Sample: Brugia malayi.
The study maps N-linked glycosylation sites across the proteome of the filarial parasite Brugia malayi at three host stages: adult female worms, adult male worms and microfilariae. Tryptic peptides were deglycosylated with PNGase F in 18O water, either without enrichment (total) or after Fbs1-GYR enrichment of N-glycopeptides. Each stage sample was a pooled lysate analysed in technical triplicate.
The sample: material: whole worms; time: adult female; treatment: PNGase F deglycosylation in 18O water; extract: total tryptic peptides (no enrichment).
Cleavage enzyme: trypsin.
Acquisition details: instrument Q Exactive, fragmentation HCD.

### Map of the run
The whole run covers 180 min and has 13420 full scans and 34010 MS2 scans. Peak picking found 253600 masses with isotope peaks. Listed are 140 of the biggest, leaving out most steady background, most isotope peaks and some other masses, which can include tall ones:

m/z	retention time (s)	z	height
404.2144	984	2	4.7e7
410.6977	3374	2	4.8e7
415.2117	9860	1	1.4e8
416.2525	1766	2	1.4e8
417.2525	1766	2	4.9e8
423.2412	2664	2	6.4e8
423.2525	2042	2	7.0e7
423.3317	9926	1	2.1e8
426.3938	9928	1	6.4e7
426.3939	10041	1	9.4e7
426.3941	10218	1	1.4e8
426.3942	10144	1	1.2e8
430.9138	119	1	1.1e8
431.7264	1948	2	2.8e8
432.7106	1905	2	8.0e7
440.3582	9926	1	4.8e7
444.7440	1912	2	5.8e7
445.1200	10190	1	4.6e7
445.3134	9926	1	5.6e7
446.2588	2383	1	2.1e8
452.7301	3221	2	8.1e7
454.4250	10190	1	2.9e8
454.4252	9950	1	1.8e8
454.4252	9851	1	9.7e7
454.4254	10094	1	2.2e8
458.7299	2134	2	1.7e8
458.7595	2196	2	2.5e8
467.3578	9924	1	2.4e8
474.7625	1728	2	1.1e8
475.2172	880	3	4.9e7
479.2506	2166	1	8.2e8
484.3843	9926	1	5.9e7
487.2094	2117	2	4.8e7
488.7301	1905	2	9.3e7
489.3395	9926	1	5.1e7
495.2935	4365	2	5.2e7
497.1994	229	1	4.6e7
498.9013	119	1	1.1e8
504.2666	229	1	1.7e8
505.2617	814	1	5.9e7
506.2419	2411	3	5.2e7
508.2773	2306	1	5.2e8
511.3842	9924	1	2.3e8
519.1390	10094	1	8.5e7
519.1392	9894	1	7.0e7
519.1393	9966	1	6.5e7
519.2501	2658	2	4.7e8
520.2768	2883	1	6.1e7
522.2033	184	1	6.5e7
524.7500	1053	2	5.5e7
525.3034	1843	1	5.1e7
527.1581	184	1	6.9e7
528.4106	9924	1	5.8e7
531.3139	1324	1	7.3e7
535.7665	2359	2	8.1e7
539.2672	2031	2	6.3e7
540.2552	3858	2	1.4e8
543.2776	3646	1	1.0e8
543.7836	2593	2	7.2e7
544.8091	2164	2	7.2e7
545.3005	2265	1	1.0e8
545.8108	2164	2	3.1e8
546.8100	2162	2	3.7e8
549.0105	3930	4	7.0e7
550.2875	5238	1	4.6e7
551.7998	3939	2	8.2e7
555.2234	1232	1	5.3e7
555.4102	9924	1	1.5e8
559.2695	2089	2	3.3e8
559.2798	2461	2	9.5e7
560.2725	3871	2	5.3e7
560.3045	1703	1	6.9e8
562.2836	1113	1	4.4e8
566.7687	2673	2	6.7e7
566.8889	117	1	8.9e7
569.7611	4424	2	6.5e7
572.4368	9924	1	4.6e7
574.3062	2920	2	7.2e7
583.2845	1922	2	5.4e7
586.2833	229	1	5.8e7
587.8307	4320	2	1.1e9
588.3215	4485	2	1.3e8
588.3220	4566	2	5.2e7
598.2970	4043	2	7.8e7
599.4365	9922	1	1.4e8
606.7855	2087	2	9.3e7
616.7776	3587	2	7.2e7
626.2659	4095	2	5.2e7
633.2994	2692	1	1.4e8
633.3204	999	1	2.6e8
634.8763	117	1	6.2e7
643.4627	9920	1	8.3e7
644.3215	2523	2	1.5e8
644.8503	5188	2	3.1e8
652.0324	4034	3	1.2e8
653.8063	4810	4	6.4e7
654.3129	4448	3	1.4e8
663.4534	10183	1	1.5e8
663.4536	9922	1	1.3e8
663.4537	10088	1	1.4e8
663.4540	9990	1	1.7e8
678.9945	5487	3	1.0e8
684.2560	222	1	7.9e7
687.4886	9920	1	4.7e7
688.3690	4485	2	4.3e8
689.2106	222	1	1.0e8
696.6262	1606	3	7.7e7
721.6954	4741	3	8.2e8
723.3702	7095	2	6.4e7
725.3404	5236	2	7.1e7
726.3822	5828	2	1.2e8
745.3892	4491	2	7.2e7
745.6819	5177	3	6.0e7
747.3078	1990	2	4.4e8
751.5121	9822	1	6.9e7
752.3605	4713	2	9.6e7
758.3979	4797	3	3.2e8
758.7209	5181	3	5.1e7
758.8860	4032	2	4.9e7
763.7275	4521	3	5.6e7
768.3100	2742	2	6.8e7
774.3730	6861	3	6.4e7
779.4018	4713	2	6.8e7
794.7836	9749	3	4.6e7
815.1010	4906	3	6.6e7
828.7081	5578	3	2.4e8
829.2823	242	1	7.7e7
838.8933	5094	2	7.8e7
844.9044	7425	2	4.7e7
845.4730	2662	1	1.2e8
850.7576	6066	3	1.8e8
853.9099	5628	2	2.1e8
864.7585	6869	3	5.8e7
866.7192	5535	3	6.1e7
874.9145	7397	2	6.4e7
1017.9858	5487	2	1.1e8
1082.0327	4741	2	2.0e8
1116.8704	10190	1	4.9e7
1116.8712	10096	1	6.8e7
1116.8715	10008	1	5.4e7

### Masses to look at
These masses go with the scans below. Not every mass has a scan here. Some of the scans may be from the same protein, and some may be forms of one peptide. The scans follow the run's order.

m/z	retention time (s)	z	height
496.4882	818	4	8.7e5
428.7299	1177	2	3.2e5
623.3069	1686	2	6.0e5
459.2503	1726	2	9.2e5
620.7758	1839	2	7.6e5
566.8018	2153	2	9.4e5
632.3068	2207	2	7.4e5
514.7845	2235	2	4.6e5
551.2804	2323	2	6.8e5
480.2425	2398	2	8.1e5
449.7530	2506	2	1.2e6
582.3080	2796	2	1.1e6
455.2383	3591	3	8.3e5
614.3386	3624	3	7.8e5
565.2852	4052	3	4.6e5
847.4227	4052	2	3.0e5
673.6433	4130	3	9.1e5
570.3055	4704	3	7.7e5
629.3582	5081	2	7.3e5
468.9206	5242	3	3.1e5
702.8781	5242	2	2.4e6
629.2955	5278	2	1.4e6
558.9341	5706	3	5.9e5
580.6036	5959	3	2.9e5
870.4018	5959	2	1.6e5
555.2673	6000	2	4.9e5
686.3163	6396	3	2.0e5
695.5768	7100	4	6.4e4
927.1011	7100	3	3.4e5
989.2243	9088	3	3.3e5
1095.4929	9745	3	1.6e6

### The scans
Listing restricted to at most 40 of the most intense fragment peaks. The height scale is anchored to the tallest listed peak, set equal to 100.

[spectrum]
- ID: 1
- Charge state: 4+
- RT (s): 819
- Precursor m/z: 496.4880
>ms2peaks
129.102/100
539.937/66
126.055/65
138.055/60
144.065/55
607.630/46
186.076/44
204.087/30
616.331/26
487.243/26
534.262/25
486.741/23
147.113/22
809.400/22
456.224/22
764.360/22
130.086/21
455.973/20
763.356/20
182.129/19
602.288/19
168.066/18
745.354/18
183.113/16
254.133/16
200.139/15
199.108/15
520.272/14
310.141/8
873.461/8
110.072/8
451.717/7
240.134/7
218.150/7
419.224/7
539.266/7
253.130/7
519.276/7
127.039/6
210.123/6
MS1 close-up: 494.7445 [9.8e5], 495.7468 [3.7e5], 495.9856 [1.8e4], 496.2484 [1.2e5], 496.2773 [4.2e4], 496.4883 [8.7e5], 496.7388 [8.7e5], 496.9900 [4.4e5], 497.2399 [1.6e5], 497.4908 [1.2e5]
Ion assignments: nothing assigned
Proposed peptide: unknown

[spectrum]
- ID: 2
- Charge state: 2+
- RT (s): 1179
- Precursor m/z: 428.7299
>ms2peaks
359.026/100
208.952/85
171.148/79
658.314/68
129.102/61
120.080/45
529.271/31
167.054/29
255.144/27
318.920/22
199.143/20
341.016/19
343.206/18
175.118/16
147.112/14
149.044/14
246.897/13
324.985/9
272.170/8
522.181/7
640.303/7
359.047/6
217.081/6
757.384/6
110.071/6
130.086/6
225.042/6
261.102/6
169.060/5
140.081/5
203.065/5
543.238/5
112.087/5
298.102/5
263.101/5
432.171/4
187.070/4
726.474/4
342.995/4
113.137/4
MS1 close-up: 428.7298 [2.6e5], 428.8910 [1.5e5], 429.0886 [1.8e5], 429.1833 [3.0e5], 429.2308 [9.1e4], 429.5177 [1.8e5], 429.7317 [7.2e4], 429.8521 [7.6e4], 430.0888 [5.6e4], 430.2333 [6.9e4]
Ion assignments: 171.148 a2, 658.314 y6, 529.271 y5, 255.144 y2-NH3, 199.143 b2, 343.206 y3, 175.118 y1, 272.170 y2, 640.303 y6-H2O, 757.384 y7, 112.087 imm(R-NH3)
Proposed peptide: VVEGEAPR
Conf.: 99%
Other candidates: none in contention
From: Immunoglobulin I-set domain containing protein (Bm2092, A0A4E9FFJ6)

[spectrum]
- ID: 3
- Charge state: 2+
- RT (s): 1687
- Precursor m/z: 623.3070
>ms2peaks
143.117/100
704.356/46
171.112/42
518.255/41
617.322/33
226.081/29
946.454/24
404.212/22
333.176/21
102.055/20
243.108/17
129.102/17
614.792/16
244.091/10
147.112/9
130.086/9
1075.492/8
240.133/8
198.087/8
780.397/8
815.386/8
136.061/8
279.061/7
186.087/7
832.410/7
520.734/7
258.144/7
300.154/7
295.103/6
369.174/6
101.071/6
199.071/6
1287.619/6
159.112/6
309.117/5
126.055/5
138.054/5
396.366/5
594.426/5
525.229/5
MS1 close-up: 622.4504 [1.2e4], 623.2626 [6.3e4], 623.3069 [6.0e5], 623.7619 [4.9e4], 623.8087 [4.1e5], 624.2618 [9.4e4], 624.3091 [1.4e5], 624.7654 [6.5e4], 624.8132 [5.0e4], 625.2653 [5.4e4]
Ion assignments: 143.117 a2, 704.356 y7, 171.112 b2, 518.255 y5, 617.322 y6, 226.081 internal-EN-H2O, 946.454 y9, 404.212 y4, 333.176 y3, 102.055 imm(E), 243.108 internal-NQ, 129.102 y1-H2O, 614.792 p-NH3²⁺, 244.091 internal-EN, 147.112 y1, 130.086 y1-NH3, 1075.492 y10, 815.386 y8-NH3, 186.087 internal-NA, 832.410 y8, 258.144 y2-H2O, 300.154 b3, 101.071 imm(Q), 525.229 b5-NH3
Proposed peptide: GLENQSVNAGEK
Conf.: 99%
Other candidates: none in contention
From: Immunoglobulin I-set domain containing protein (Bm2092, A0A4E9FFJ6)

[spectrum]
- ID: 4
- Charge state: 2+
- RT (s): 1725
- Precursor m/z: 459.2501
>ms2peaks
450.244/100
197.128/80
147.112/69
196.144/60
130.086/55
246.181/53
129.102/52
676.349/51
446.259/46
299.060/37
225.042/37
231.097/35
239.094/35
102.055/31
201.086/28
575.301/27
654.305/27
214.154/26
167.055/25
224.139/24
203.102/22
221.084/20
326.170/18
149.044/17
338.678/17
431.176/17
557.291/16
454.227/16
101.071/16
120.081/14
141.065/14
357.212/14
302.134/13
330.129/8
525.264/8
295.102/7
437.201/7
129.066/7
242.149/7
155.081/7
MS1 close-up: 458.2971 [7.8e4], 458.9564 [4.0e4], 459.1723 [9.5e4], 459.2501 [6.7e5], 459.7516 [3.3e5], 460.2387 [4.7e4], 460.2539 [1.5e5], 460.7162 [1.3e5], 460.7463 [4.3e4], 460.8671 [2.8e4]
Ion assignments: 450.244 p-H2O²⁺, 147.112 y1, 130.086 y1-NH3, 246.181 y2, 129.102 y1-H2O, 676.349 y6, 446.259 y4, 231.097 internal-TE, 102.055 imm(E), 201.086 internal-EA, 575.301 y5, 654.305 b6-H2O, 214.154 a2, 224.139 b2-H2O, 203.102 internal-TE-CO, 326.170 b3-NH3, 338.678 y6²⁺, 431.176 internal-TEAE, 557.291 y5-H2O, 454.227 b4-H2O, 101.071 a1, 357.212 y3-H2O, 302.134 internal-TEA, 330.129 internal-EAE, 525.264 b5-H2O, 242.149 b2
Proposed peptide: QLTEAEVK
Conf.: 99%
Other candidates: none in contention
From: Serine/threonine-protein phosphatase (bma-let-92.2, A0A0H5SJL1)

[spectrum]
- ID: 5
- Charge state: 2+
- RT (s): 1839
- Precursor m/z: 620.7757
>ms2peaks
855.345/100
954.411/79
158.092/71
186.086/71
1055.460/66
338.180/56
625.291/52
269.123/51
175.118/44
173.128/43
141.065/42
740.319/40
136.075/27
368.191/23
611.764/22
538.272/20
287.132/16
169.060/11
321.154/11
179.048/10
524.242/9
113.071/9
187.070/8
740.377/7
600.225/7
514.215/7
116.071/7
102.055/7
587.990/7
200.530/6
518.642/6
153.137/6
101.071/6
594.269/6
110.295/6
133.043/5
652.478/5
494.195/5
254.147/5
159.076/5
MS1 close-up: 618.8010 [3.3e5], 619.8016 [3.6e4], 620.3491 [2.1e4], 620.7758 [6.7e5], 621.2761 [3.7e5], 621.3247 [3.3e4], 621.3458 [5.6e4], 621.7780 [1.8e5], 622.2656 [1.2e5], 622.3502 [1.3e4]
Ion assignments: 855.345 y7, 954.411 y8, 158.092 a2, 186.086 b2, 1055.460 y9, 338.180 y2, 625.291 y5, 269.123 b3-H2O, 175.118 y1, 141.065 internal-TG-H2O, 740.319 y6, 136.075 imm(Y), 368.191 b4-H2O, 611.764 p-H2O²⁺, 287.132 b3, 169.060 b2-NH3, 321.154 y2-NH3, 524.242 y4, 187.070 internal-GE, 102.055 imm(E), 159.076 internal-TG
Proposed peptide: NATVDDTGEYR
Conf.: 99%
Other candidates: none in contention
From: Immunoglobulin I-set domain containing protein (Bm2092, A0A4E9FFJ6)

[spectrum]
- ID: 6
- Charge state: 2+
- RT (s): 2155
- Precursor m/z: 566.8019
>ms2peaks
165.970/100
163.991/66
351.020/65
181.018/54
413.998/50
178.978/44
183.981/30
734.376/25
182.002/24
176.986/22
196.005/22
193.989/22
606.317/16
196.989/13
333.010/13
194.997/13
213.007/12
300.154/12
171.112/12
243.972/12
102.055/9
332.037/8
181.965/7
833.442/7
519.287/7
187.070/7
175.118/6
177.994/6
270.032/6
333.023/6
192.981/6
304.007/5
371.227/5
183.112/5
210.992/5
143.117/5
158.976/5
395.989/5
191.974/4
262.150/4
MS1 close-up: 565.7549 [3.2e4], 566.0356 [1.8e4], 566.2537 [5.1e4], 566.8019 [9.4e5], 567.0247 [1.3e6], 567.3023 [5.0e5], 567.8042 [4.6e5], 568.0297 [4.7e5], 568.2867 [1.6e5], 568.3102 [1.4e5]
Ion assignments: 734.376 y7, 606.317 y6, 300.154 b3, 171.112 b2, 102.055 imm(E), 833.442 y8, 519.287 y5, 175.118 y1, 143.117 a2, 262.150 y2
Proposed peptide: LGEVQSGSISR
Conf.: 90%
Other candidates: none in contention
From: Immunoglobulin I-set domain containing protein (Bm2092, A0A4E9FFJ6)

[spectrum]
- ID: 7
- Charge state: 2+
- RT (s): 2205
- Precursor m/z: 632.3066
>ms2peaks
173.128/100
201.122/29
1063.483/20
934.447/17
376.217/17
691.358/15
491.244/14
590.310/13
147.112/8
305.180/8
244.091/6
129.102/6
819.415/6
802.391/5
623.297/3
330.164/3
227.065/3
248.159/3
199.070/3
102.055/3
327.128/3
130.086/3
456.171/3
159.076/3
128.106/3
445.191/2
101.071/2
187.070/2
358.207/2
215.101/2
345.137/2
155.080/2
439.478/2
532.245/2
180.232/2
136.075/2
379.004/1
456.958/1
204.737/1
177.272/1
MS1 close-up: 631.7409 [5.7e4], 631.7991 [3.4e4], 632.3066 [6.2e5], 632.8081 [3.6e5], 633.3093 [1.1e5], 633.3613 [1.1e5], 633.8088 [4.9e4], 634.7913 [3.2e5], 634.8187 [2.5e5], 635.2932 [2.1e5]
Ion assignments: 173.128 a2, 201.122 b2, 1063.483 y10, 934.447 y9, 376.217 y4, 691.358 y7, 491.244 y5, 590.310 y6, 147.112 y1, 305.180 y3, 244.091 internal-DQ, 129.102 y1-H2O, 819.415 y8, 802.391 y8-NH3, 623.297 p-H2O²⁺, 330.164 b3, 248.159 y2, 102.055 imm(E), 327.128 internal-DQT-H2O, 130.086 y1-NH3, 159.076 internal-GT, 445.191 b4, 101.071 imm(Q), 187.070 internal-DA, 358.207 y4-H2O, 215.101 internal-VD, 345.137 internal-DQT, 532.245 y10²⁺
Proposed peptide: SLEDQTVDAGTK
Conf.: 99%
Other candidates: none in contention
From: Immunoglobulin I-set domain containing protein (Bm2092, A0A4E9FFJ6)

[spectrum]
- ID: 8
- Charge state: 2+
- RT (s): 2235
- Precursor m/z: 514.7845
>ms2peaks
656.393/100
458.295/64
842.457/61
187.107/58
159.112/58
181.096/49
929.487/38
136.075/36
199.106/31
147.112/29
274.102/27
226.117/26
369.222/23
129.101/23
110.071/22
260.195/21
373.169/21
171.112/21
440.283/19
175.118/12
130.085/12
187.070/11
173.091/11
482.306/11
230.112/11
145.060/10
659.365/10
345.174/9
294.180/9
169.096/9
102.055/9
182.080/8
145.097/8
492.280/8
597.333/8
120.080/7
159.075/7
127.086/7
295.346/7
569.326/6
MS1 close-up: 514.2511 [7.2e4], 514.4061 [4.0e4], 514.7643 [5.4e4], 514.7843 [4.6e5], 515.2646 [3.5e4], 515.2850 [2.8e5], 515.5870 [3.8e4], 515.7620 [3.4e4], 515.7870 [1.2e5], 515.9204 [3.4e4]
Ion assignments: 656.393 y6, 458.295 y4, 842.457 y8, 187.107 b2, 159.112 a2, 181.096 internal-PT-H2O, 929.487 y9, 199.106 internal-PT, 147.112 y1, 274.102 internal-SGE, 226.117 b3-H2O, 129.101 y1-H2O, 260.195 y2, 373.169 b4, 171.112 internal-PT-CO, 440.283 y4-H2O, 130.085 y1-NH3, 187.070 internal-GE, 145.060 internal-SG, 345.174 a4, 169.096 b2-H2O, 102.055 imm(E), 159.075 internal-GE-CO
Proposed peptide: VSGEPTPTLK
Conf.: 99%
Other candidates: none in contention
From: Immunoglobulin I-set domain containing protein (Bm2092, A0A4E9FFJ6)

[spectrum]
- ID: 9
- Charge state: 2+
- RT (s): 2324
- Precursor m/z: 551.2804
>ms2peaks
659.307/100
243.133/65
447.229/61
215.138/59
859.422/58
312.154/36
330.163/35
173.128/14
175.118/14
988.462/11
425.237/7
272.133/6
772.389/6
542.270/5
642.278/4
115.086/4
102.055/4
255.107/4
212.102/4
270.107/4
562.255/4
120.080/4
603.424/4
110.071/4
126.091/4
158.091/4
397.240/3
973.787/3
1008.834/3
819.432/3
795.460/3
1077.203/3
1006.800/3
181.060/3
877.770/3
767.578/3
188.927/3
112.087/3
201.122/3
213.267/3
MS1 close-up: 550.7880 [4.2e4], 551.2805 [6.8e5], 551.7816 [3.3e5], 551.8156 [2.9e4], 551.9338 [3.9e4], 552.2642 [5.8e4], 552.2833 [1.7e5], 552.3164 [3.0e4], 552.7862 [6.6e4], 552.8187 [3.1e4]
Ion assignments: 659.307 y6, 243.133 b2, 447.229 y4, 215.138 a2, 859.422 y8, 312.154 b3-H2O, 330.163 b3, 173.128 internal-SL-CO, 175.118 y1, 988.462 y9, 425.237 b4-H2O, 272.133 y2-NH3, 772.389 y7, 542.270 p-H2O²⁺, 642.278 y6-NH3, 102.055 imm(E), 270.107 internal-PDG, 562.255 y5, 158.091 y1-NH3, 112.087 imm(R-NH3), 201.122 internal-SL
Proposed peptide: IESLPDGTNR
Conf.: 99%
Other candidates: none in contention
From: Immunoglobulin I-set domain containing protein (Bm2092, A0A4E9FFJ6)

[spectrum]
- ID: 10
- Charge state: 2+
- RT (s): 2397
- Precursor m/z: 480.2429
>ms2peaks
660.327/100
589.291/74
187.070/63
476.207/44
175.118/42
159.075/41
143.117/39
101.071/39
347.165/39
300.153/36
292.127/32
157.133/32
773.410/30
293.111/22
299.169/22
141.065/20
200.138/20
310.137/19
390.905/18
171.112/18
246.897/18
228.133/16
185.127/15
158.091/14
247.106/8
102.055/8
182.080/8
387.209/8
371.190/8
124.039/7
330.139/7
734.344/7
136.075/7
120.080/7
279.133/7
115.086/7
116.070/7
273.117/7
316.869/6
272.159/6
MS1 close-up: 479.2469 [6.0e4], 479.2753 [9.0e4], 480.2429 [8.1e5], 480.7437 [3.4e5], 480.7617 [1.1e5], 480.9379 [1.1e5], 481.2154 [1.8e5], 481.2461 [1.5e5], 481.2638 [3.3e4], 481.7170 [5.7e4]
Ion assignments: 660.327 y6, 589.291 y5, 187.070 b2, 476.207 y4, 175.118 y1, 159.075 a2, 347.165 y3, 300.153 b3, 157.133 internal-IA-CO, 773.410 y7, 185.127 internal-IA, 158.091 y1-NH3, 102.055 imm(E), 387.209 y7²⁺, 371.190 b4, 330.139 y3-NH3, 273.117 y2-NH3, 272.159 a3
Proposed peptide: GEIALEGDR
Conf.: 99%
Other candidates: none in contention
From: Immunoglobulin I-set domain containing protein (Bm2092, A0A4E9FFJ6)

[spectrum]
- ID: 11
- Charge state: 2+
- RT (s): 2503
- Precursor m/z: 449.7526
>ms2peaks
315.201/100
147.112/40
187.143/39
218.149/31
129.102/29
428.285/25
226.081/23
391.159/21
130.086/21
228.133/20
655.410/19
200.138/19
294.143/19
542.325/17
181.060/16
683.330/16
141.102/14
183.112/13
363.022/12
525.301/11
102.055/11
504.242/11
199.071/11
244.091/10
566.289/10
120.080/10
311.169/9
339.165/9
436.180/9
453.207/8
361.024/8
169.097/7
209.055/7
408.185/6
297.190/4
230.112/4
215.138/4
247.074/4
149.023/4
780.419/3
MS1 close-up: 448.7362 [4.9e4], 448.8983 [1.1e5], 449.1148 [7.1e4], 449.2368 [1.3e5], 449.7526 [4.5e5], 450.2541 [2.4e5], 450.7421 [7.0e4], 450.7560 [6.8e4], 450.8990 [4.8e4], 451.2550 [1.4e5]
Ion assignments: 315.201 y3, 147.112 y1, 218.149 y2, 129.102 y1-H2O, 428.285 y4, 226.081 b2-H2O, 130.086 y1-NH3, 228.133 internal-NL, 655.410 y6, 200.138 y2-H2O, 542.325 y5, 141.102 internal-PA-CO, 525.301 y5-NH3, 102.055 a1, 244.091 b2, 566.289 b5-H2O, 339.165 b3-H2O, 453.207 b4-H2O, 169.097 internal-PA, 297.190 y3-H2O
Proposed peptide: ENLNLPAK
Conf.: 99%
Other candidates: none in contention
From: RNA helicase (Bma-cgh-1, A0A4E9FBG8)

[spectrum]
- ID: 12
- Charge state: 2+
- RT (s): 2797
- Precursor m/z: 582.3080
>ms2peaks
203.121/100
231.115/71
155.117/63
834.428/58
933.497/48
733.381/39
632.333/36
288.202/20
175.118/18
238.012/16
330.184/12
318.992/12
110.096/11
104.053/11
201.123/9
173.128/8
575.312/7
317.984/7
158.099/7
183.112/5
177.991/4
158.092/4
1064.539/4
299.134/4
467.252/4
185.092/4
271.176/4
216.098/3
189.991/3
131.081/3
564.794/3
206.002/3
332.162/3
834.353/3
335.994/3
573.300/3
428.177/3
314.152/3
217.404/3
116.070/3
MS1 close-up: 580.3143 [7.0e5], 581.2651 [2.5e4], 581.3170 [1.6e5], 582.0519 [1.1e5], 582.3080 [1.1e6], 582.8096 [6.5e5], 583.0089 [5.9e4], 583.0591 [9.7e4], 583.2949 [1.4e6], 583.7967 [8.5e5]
Ion assignments: 203.121 a2, 231.115 b2, 834.428 y8, 933.497 y9, 733.381 y7, 632.333 y6, 288.202 y2, 175.118 y1, 330.184 b3, 104.053 imm(M), 201.123 internal-VT, 173.128 internal-VT-CO, 575.312 y5, 183.112 internal-VT-H2O, 158.092 y1-NH3, 1064.539 y10, 467.252 y9²⁺, 271.176 y2-NH3, 216.098 internal-TGG, 332.162 internal-MVT, 573.300 p-H2O²⁺, 314.152 internal-MVT-H2O
Proposed peptide: VMVTTGGTELR
Conf.: 99%
Other candidates: none in contention
From: RNA helicase (Bma-cgh-1, A0A4E9FBG8)

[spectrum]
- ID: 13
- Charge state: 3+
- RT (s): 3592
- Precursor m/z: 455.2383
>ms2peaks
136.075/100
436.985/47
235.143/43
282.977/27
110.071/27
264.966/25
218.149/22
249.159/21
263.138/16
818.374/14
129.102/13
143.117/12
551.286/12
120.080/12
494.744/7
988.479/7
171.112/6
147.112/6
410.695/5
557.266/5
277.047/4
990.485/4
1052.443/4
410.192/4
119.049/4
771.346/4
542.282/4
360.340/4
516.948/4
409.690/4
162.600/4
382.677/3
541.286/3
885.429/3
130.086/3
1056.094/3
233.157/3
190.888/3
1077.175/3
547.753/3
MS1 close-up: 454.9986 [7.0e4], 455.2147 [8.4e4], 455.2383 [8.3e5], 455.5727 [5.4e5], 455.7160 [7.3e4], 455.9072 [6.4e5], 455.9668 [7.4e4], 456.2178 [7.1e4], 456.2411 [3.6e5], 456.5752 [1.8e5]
Ion assignments: 136.075 imm(Y), 235.143 a2, 110.071 imm(H), 218.149 y2, 263.138 b2, 818.374 y8, 129.102 y1-H2O, 143.117 internal-IG-CO, 551.286 y11²⁺, 120.080 imm(F), 494.744 y10²⁺, 988.479 y10, 171.112 internal-IG, 147.112 y1, 557.266 y5, 542.282 y11-H2O²⁺, 409.690 y8²⁺, 130.086 y1-NH3
Proposed peptide: VYIGLGGFHSDAK
Conf.: 99%
Other candidates: none in contention
From: Proteasome subunit beta (bma-pbs-3, A0A0J9XMN8)

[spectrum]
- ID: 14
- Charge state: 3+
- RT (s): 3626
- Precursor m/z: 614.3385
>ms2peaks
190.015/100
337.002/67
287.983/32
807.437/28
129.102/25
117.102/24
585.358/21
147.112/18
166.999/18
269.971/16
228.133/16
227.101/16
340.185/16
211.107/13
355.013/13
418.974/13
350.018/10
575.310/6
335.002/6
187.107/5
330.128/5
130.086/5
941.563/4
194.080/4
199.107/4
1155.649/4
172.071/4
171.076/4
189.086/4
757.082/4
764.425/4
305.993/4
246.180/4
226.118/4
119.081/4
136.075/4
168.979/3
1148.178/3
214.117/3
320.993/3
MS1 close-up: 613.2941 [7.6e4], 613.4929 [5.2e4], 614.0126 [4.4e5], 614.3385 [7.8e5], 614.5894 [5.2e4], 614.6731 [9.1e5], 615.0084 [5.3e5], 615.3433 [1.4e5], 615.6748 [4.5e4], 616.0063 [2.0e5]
Ion assignments: 807.437 y15²⁺, 129.102 y1-H2O, 585.358 y5, 147.112 y1, 228.133 b2, 340.185 internal-PEI, 211.107 b2-NH3, 330.128 internal-DVD, 130.086 y1-NH3, 941.563 y8, 1155.649 y10, 246.180 y2
Proposed peptide: VQSTGNVDVDLKPEIVK
Conf.: 90%
Other candidates: none in contention
From: Immunoglobulin I-set domain containing protein (Bm2092, A0A4E9FFJ6)

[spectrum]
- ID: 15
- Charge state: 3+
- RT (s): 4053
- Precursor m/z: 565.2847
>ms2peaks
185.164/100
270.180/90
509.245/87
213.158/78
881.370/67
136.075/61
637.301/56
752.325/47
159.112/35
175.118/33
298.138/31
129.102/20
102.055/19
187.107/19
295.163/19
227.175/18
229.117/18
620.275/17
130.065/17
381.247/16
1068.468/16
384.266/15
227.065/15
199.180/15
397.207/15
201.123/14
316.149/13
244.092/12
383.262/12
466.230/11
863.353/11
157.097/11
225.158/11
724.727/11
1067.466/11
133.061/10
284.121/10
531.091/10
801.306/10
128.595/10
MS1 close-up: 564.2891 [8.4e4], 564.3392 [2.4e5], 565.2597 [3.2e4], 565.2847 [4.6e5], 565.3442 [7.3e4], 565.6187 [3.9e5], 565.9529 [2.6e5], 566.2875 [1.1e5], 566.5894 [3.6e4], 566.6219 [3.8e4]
Ion assignments: 185.164 a2, 509.245 y4, 213.158 b2, 881.370 y7, 136.075 imm(Y), 637.301 y5, 752.325 y6, 159.112 internal-SV-CO, 175.118 y1, 298.138 internal-IDS-H2O, 102.055 imm(E), 187.107 internal-SV, 229.117 internal-ID, 620.275 y5-NH3, 201.123 internal-ID-CO, 316.149 internal-IDS, 244.092 internal-DQ, 863.353 y7-H2O, 1067.466 y9
Proposed peptide: LVIDSVSVEDQGNYR
Conf.: 99%
Other candidates: none in contention
From: Immunoglobulin I-set domain containing protein (Bm2092, A0A4E9FFJ6)

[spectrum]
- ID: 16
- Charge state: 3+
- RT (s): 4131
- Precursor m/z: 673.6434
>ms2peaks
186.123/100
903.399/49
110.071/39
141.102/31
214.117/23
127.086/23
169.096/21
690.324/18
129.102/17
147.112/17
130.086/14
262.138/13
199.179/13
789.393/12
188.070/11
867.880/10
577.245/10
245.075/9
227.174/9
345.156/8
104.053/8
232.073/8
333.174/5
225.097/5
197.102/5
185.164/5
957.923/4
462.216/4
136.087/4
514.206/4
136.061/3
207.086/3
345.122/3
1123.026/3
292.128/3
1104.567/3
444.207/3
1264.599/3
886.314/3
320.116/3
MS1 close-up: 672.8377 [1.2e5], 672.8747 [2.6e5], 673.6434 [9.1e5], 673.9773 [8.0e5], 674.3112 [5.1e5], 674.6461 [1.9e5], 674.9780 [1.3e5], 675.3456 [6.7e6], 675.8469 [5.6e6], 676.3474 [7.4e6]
Ion assignments: 186.123 a2, 903.399 y16²⁺, 110.071 imm(H), 214.117 b2, 690.324 y6, 129.102 y1-H2O, 147.112 y1, 130.086 y1-NH3, 262.138 y2, 789.393 y7, 867.880 y15²⁺, 577.245 y5, 245.075 internal-DE, 104.053 imm(M), 333.174 y3, 225.097 internal-SH, 197.102 internal-SH-CO, 462.216 y4, 207.086 internal-SH-H2O, 1104.567 y10, 444.207 y4-H2O, 1264.599 y11
Proposed peptide: NVADMSHC[Carbamidomethyl]TTLVLDEADK
Conf.: 99%
Other candidates: none in contention
From: RNA helicase (Bma-cgh-1, A0A4E9FBG8)

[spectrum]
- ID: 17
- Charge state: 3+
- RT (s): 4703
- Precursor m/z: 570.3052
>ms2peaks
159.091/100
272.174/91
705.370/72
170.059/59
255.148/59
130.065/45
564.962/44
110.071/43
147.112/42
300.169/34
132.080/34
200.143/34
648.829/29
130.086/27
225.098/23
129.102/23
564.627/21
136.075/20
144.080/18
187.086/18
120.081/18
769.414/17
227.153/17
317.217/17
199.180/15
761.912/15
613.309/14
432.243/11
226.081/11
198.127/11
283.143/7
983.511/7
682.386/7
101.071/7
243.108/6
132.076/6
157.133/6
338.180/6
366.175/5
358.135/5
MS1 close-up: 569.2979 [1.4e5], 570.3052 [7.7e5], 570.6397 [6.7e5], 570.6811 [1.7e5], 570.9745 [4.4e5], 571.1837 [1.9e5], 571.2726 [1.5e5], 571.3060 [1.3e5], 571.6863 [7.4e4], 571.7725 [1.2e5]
Ion assignments: 159.091 imm(W), 272.174 a2, 705.370 y13²⁺, 110.071 imm(H), 147.112 y1, 300.169 b2, 648.829 y12²⁺, 130.086 y1-NH3, 225.098 internal-SH, 129.102 y1-H2O, 564.627 p-NH3³⁺, 769.414 y7, 317.217 y3, 761.912 y14²⁺, 613.309 y11²⁺, 432.243 y4, 983.511 y9, 682.386 y6, 101.071 imm(Q), 243.108 internal-NQ, 338.180 internal-SHL, 366.175 internal-HLD, 358.135 internal-NQD
Proposed peptide: WLIANQDVSHLDGIK
Conf.: 99%
Other candidates: none in contention
From: Immunoglobulin I-set domain containing protein (Bm2092, A0A4E9FFJ6)

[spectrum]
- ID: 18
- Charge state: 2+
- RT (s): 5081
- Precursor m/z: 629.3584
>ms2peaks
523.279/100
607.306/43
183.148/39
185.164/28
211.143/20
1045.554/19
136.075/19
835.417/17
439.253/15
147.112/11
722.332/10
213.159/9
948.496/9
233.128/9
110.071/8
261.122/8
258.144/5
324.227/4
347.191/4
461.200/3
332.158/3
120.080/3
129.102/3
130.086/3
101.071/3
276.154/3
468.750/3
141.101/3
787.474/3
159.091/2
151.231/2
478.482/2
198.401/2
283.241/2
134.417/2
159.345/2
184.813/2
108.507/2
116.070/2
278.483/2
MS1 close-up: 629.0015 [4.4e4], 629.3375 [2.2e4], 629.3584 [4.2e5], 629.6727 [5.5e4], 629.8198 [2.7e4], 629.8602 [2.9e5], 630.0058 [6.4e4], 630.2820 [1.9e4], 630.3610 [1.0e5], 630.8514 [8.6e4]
Ion assignments: 523.279 y9²⁺, 607.306 y5, 183.148 internal-IP-CO, 185.164 a2, 211.143 internal-IP, 1045.554 y9, 136.075 imm(Y), 835.417 y7, 439.253 internal-PLLD, 147.112 y1, 722.332 y6, 213.159 b2, 948.496 y8, 233.128 internal-PY-CO, 261.122 internal-PY, 258.144 y2-H2O, 324.227 internal-IPL, 347.191 y3, 461.200 internal-PYAE, 332.158 internal-PYA, 129.102 y1-H2O, 130.086 y1-NH3, 276.154 y2
Proposed peptide: VIPLLDPYAEK
Conf.: 99%
Other candidates: none in contention
From: Immunoglobulin I-set domain containing protein (Bm2092, A0A4E9FFJ6)

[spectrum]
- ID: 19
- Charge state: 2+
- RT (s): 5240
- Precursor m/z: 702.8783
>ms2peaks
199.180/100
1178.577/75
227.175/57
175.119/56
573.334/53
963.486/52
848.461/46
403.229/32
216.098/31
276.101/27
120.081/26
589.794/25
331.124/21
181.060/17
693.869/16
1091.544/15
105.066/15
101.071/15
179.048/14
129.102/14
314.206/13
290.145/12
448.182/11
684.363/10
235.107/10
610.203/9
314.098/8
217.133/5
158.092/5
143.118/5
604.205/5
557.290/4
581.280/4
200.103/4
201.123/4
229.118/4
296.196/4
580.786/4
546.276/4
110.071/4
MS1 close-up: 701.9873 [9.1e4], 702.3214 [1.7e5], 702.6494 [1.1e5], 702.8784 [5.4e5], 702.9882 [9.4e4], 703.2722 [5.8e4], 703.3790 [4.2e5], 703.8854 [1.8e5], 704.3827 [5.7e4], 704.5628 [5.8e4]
Ion assignments: 199.180 a2, 1178.577 y10, 227.175 b2, 175.119 y1, 573.334 y5, 963.486 y8, 848.461 y7, 403.229 y3, 216.098 internal-SQ, 120.081 imm(F), 589.794 y10²⁺, 331.124 internal-SQD, 693.869 p-H2O²⁺, 1091.544 y9, 101.071 imm(Q), 314.206 b3, 290.145 y2, 448.182 internal-DFQG, 684.363 y6-NH3, 158.092 y1-NH3, 557.290 b5, 581.280 y10-NH3²⁺, 201.123 internal-LS, 229.118 internal-LD, 296.196 b3-H2O, 580.786 y10-H2O²⁺, 546.276 y9²⁺
Proposed peptide: LLSQDFQGILDR
Conf.: 99%
Other candidates: none in contention
From: RNA helicase (Bma-cgh-1, A0A4E9FBG8)

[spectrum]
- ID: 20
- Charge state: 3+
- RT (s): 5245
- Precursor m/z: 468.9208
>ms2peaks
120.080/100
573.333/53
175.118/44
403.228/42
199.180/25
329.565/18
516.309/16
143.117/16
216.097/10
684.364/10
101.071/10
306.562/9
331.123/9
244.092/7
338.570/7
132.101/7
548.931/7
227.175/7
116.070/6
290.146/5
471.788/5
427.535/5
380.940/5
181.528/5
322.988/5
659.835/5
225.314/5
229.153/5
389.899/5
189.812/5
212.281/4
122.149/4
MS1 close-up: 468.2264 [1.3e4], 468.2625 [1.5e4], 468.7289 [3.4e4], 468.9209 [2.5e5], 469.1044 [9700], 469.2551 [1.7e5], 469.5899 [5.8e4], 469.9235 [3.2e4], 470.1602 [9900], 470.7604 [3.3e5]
The same neutral mass as scan 19, in a different charge state and at about the same time. The peaks in common include scan 19's b2, y1, y2, y3 and y5.
Ion assignments: 120.080 imm(F), 573.333 y5, 175.118 y1, 403.228 y3, 199.180 a2, 516.309 y4, 216.097 internal-SQ, 684.364 y6-NH3, 101.071 imm(Q), 331.123 internal-SQD, 244.092 internal-QD, 227.175 b2, 290.146 y2
Proposed peptide: LLSQDFQGILDR
Conf.: 99%
Other candidates: none in contention
From: RNA helicase (Bma-cgh-1, A0A4E9FBG8)

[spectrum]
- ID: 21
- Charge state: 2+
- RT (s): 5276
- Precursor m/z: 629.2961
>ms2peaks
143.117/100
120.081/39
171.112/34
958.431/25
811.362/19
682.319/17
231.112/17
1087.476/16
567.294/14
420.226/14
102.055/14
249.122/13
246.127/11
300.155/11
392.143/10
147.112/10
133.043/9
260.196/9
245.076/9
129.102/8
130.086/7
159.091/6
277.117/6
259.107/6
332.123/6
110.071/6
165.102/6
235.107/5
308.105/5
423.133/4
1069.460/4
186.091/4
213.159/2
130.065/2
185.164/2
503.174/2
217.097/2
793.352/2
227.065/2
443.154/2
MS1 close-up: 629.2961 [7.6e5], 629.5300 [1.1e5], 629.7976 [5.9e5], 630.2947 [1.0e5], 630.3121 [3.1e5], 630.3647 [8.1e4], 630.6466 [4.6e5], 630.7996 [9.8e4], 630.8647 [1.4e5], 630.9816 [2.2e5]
Ion assignments: 143.117 a2, 120.081 imm(F), 171.112 b2, 958.431 y7, 811.362 y6, 682.319 y5, 1087.476 y8, 567.294 y4, 420.226 y3, 102.055 imm(E), 249.122 internal-EF-CO, 300.155 b3, 392.143 internal-FED, 147.112 y1, 133.043 imm(C(cam)), 260.196 y2, 245.076 internal-ED, 129.102 y1-H2O, 130.086 y1-NH3, 277.117 internal-EF, 259.107 internal-EF-H2O, 308.105 internal-FC[Carbamidomethyl], 423.133 internal-DFC[Carbamidomethyl], 1069.460 y8-H2O, 793.352 y6-H2O, 227.065 internal-ED-H2O
Proposed peptide: GIEFEDFC[Carbamidomethyl]LK
Conf.: 99%
Other candidates: none in contention
From: RNA helicase (Bma-cgh-1, A0A4E9FBG8)

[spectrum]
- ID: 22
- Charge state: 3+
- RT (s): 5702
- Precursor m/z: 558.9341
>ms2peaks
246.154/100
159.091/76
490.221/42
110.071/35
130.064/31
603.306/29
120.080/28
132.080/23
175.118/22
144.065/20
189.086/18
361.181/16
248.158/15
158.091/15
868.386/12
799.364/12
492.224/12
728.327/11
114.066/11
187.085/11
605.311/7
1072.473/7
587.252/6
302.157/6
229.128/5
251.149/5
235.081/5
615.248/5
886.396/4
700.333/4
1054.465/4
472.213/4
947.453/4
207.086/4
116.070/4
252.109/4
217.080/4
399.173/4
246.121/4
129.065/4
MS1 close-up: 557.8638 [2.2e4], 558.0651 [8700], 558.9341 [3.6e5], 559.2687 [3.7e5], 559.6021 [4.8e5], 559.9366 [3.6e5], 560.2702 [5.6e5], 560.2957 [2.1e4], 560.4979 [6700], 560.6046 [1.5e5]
Ion assignments: 246.154 y2, 159.091 imm(W), 490.221 y4, 110.071 imm(H), 603.306 y5, 120.080 imm(F), 175.118 y1, 189.086 a2, 361.181 y3, 158.091 y1-NH3, 868.386 b8-H2O, 799.364 b7, 728.327 b6, 1072.473 b9, 587.252 a5, 302.157 y5²⁺, 229.128 y2-NH3, 251.149 internal-HL, 615.248 b5, 886.396 b8, 700.333 a6, 1054.465 b9-H2O, 472.213 y4-H2O, 947.453 y8, 252.109 internal-NH, 217.080 b2, 399.173 internal-FNH
Proposed peptide: DTFNHLASWLEDAR
Conf.: 99%
Other candidates: none in contention
From: BMA-UNC-108 (Bma-unc-108, A0A0J9Y4F1)

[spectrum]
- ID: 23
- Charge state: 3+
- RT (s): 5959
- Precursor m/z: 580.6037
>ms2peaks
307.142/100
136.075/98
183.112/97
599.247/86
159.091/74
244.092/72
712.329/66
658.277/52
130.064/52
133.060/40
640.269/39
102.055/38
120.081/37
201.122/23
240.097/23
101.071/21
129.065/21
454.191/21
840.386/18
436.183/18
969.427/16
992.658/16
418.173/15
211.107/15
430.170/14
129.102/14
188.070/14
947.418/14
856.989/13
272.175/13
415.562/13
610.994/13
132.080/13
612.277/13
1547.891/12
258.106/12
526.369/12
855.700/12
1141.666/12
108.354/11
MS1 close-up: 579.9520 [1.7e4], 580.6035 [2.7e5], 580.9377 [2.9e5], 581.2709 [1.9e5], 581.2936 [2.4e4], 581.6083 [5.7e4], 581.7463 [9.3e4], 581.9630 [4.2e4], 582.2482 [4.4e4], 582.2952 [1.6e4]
Ion assignments: 307.142 y2, 136.075 imm(Y), 599.247 y4, 159.091 imm(W), 244.092 internal-DQ, 712.329 y5, 658.277 b5, 640.269 b5-H2O, 102.055 a1, 201.122 a2, 240.097 internal-EQ-H2O, 101.071 imm(Q), 454.191 b4-H2O, 840.386 y6, 436.183 y3, 969.427 y7, 418.173 y3-H2O, 211.107 b2-H2O, 430.170 internal-DQW, 129.102 y1-H2O, 258.106 internal-EQ
Proposed peptide: EVDQWIEQLYEC[Carbamidomethyl]K
Conf.: 99%
Other candidates: none in contention
From: Serine/threonine-protein phosphatase (bma-let-92.2, A0A0H5SJL1)

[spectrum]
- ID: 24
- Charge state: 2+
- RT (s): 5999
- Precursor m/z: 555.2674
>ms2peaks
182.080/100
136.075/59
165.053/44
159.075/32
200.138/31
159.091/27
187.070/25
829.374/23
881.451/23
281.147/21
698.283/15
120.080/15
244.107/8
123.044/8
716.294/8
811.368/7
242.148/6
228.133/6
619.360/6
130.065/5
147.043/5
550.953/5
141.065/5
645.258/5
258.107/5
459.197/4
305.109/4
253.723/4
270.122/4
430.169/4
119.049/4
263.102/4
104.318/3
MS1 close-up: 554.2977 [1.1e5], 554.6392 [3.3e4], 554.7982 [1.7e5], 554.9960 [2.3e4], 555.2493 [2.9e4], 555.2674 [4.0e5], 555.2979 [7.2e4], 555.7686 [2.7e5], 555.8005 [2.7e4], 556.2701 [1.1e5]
Ion assignments: 182.080 y1, 136.075 imm(Y), 159.075 a2, 159.091 imm(W), 187.070 b2, 829.374 b9, 281.147 y2, 698.283 b8-H2O, 244.107 internal-GW, 716.294 b8, 811.368 b9-H2O, 242.148 internal-GAI, 645.258 b7, 258.107 b3
Proposed peptide: DAASGWGAIVY
Conf.: 99%
Other candidates: none in contention
From: Proteasome subunit beta (bma-pbs-3, A0A0J9XMN8)

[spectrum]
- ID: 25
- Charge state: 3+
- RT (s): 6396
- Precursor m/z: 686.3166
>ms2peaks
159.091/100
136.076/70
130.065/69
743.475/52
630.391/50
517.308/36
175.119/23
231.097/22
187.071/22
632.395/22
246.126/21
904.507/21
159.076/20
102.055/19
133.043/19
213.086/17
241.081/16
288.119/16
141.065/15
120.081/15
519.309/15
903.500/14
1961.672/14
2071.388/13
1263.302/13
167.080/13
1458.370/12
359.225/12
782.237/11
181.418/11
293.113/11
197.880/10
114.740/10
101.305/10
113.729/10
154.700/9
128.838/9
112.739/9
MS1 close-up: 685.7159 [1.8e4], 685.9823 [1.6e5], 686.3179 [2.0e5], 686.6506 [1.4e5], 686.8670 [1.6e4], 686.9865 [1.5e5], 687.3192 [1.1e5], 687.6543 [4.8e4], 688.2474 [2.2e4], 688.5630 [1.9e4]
Ion assignments: 159.091 imm(W), 136.076 imm(Y), 743.475 y6, 630.391 y5, 517.308 y4, 175.119 y1, 231.097 internal-ET, 187.071 b2, 904.507 y7 isotope, 159.076 a2, 102.055 imm(E), 133.043 imm(C(cam)), 213.086 internal-ET-H2O, 288.119 b3, 903.500 y7, 293.113 internal-EY
Proposed peptide: GETEEEYEWC[Carbamidomethyl]ILQTLR as its M+1 isotope
Conf.: 90%
Other candidates: none in contention
From: Adenosylhomocysteinase (Bm13840, A0A1I9G5Y4)

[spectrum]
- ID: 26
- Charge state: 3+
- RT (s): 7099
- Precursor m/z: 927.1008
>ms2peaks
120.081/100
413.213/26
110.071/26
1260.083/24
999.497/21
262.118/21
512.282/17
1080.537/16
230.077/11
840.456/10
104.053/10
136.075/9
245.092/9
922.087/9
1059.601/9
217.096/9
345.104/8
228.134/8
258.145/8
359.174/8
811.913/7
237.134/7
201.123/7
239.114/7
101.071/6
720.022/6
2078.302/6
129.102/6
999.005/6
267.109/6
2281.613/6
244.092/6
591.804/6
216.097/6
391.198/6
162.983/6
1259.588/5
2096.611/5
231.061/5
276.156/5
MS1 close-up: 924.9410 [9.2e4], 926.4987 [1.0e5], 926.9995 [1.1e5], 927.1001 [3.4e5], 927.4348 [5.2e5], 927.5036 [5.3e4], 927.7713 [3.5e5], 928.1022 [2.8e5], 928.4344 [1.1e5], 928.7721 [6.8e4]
Ion assignments: 120.081 imm(F), 413.213 y3, 110.071 imm(H), 262.118 b2, 512.282 y4, 1080.537 y19²⁺, 230.077 internal-ND, 840.456 y7, 104.053 imm(M), 136.075 imm(Y), 245.092 b2-NH3, 345.104 internal-NDD, 228.134 internal-LN, 258.145 y2-H2O, 359.174 internal-LNM, 237.134 internal-VH, 239.114 internal-HE-CO, 101.071 imm(Q), 129.102 y1-H2O, 999.005 y18²⁺, 267.109 internal-HE, 244.092 internal-DQ, 591.804 y11²⁺, 216.097 internal-TN, 391.198 internal-YLN, 1259.588 y22²⁺, 231.061 internal-DD, 276.156 y2
Proposed peptide: FNDDQYLNMILDDGGDLTNIVHEK
Conf.: 90%
Other candidates: none in contention
From: Adenosylhomocysteinase (Bm13840, A0A1I9G5Y4)

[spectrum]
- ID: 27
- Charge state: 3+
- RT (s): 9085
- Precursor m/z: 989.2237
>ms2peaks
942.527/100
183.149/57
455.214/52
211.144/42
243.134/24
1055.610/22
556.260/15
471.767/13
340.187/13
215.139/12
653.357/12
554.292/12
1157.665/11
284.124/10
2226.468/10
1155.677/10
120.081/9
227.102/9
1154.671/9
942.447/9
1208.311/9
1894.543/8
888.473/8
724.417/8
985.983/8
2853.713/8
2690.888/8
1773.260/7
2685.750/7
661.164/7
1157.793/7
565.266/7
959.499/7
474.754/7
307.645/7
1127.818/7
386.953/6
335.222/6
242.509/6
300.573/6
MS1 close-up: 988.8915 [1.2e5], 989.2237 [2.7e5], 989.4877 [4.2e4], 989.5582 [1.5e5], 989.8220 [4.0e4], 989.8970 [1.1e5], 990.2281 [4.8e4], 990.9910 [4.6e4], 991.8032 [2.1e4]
Ion assignments: 942.527 y9, 455.214 internal-PLED, 243.134 b2, 1055.610 y10, 471.767 y9²⁺, 340.187 b3, 215.139 a2, 284.124 internal-PEG, 1155.677 y11 isotope, 120.081 imm(F), 1154.671 y11, 724.417 b7
Proposed peptide: IEPIISAATFITPLEDVVLPEGANLTLK as its M+1 isotope
Conf.: 60%
Other candidates: another sequence or form, 40%
From: Immunoglobulin I-set domain containing protein (Bm2092, A0A4E9FFJ6), if the peptide is right

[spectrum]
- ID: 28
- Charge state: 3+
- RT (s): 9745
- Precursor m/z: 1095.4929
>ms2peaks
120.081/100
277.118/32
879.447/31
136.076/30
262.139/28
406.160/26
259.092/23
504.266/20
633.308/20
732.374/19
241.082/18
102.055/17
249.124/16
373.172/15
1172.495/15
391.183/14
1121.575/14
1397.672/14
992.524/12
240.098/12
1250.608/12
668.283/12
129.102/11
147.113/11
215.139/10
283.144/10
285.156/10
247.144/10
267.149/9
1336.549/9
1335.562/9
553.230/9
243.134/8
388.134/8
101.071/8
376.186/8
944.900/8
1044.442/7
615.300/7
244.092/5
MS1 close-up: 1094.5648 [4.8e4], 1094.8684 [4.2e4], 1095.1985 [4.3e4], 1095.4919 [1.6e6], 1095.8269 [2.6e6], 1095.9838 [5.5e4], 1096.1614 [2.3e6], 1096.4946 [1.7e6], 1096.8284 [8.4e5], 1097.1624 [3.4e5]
Ion assignments: 120.081 imm(F), 277.118 internal-FE, 879.447 y7, 136.076 imm(Y), 262.139 y2, 406.160 internal-FEE, 259.092 internal-EE, 504.266 y4, 633.308 y5, 732.374 y6, 241.082 internal-EE-H2O, 102.055 imm(E), 249.124 internal-FE-CO, 373.172 y3-H2O, 1172.495 b10, 391.183 y3, 1121.575 y9, 1397.672 y11, 992.524 y8, 1250.608 y10, 129.102 a2, 147.113 y1, 215.139 internal-EI-CO, 285.156 b3, 247.144 internal-FV, 267.149 b3-H2O, 1335.562 b11, 553.230 internal-FEEF, 243.134 internal-EI, 101.071 imm(Q), 376.186 internal-FVE, 1044.442 b9, 615.300 y5-H2O, 244.092 internal-NE
Proposed peptide: VGQMNEQEQQYFEEFFEEIFVELEDK
Conf.: 99%
Other candidates: none in contention
From: Bm12845, isoform a (Bm12845, A0A0J9Y4H7)

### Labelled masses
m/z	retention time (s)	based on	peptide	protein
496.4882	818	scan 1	unknown	-
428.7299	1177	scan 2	VVEGEAPR	Immunoglobulin I-set domain containing protein (A0A4E9FFJ6)
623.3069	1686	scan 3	GLENQSVNAGEK	Immunoglobulin I-set domain containing protein (A0A4E9FFJ6)
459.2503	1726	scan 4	QLTEAEVK	bma-let-92.2
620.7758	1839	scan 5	NATVDDTGEYR	Immunoglobulin I-set domain containing protein (A0A4E9FFJ6)
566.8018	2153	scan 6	LGEVQSGSISR	Immunoglobulin I-set domain containing protein (A0A4E9FFJ6)
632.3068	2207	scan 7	SLEDQTVDAGTK	Immunoglobulin I-set domain containing protein (A0A4E9FFJ6)
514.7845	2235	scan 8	VSGEPTPTLK	Immunoglobulin I-set domain containing protein (A0A4E9FFJ6)
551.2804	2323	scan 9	IESLPDGTNR	Immunoglobulin I-set domain containing protein (A0A4E9FFJ6)
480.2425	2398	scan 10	GEIALEGDR	Immunoglobulin I-set domain containing protein (A0A4E9FFJ6)
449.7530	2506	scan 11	ENLNLPAK	Bma-cgh-1
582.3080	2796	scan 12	VMVTTGGTELR	Bma-cgh-1
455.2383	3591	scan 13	VYIGLGGFHSDAK	bma-pbs-3
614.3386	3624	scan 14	VQSTGNVDVDLKPEIVK	Immunoglobulin I-set domain containing protein (A0A4E9FFJ6)
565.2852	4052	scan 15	LVIDSVSVEDQGNYR	Immunoglobulin I-set domain containing protein (A0A4E9FFJ6)
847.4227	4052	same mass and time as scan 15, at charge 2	LVIDSVSVEDQGNYR	Immunoglobulin I-set domain containing protein (A0A4E9FFJ6)
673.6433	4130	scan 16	NVADMSHC[Carbamidomethyl]TTLVLDEADK	Bma-cgh-1
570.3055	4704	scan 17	WLIANQDVSHLDGIK	Immunoglobulin I-set domain containing protein (A0A4E9FFJ6)
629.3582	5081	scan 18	VIPLLDPYAEK	Immunoglobulin I-set domain containing protein (A0A4E9FFJ6)
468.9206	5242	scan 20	LLSQDFQGILDR	Bma-cgh-1
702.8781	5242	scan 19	LLSQDFQGILDR	Bma-cgh-1
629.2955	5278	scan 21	GIEFEDFC[Carbamidomethyl]LK	Bma-cgh-1
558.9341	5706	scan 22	DTFNHLASWLEDAR	Bma-unc-108
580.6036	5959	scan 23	EVDQWIEQLYEC[Carbamidomethyl]K	bma-let-92.2
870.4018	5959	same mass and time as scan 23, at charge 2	EVDQWIEQLYEC[Carbamidomethyl]K	bma-let-92.2
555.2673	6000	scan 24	DAASGWGAIVY	bma-pbs-3
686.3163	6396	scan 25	GETEEEYEWC[Carbamidomethyl]ILQTLR as its M+1 isotope	Adenosylhomocysteinase (A0A1I9G5Y4)
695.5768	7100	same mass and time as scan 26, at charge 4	FNDDQYLNMILDDGGDLTNIVHEK	Adenosylhomocysteinase (A0A1I9G5Y4)
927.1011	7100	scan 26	FNDDQYLNMILDDGGDLTNIVHEK	Adenosylhomocysteinase (A0A1I9G5Y4)
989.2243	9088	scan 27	IEPIISAATFITPLEDVVLPEGANLTLK as its M+1 isotope (uncertain)	Immunoglobulin I-set domain containing protein (A0A4E9FFJ6), if the peptide is right
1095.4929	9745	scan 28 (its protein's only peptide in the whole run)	VGQMNEQEQQYFEEFFEEIFVELEDK	Bm12845, isoform a (A0A0J9Y4H7) (rests on one peptide)

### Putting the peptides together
- Scans 2, 3, 5, 6, 7, 8, 9, 10, 14, 15, 17 and 18: 12 peptides of Immunoglobulin I-set domain containing protein (Bm2092, A0A4E9FFJ6). These scans cover residues 3516-3526, 3713-3737, 4046-4057, 4140-4151, 4503-4519, 4689-4699, 4735-4744, 4845-4859, 5229-5236, 5651-5659 and 6028-6038 of its 7570 residues. Scan 27 may belong here too.
- Scans 4 and 23: 2 peptides of Serine/threonine-protein phosphatase (bma-let-92.2, A0A0H5SJL1). These scans cover residues 23-43 of its 323 residues.
- Scans 11, 12, 16, 19, 20 and 21: 5 peptides of RNA helicase (Bma-cgh-1, A0A4E9FBG8). These scans cover residues 15-22, 36-45, 136-146 and 173-202 of its 471 residues.
- Scans 13 and 24: 2 peptides of Proteasome subunit beta (bma-pbs-3, A0A0J9XMN8). These scans cover residues 49-61 and 178-188 of its 205 residues.
- Scans 25 and 26: 2 peptides of Adenosylhomocysteinase (Bm13840, A0A1I9G5Y4). These scans cover residues 105-144 of its 437 residues.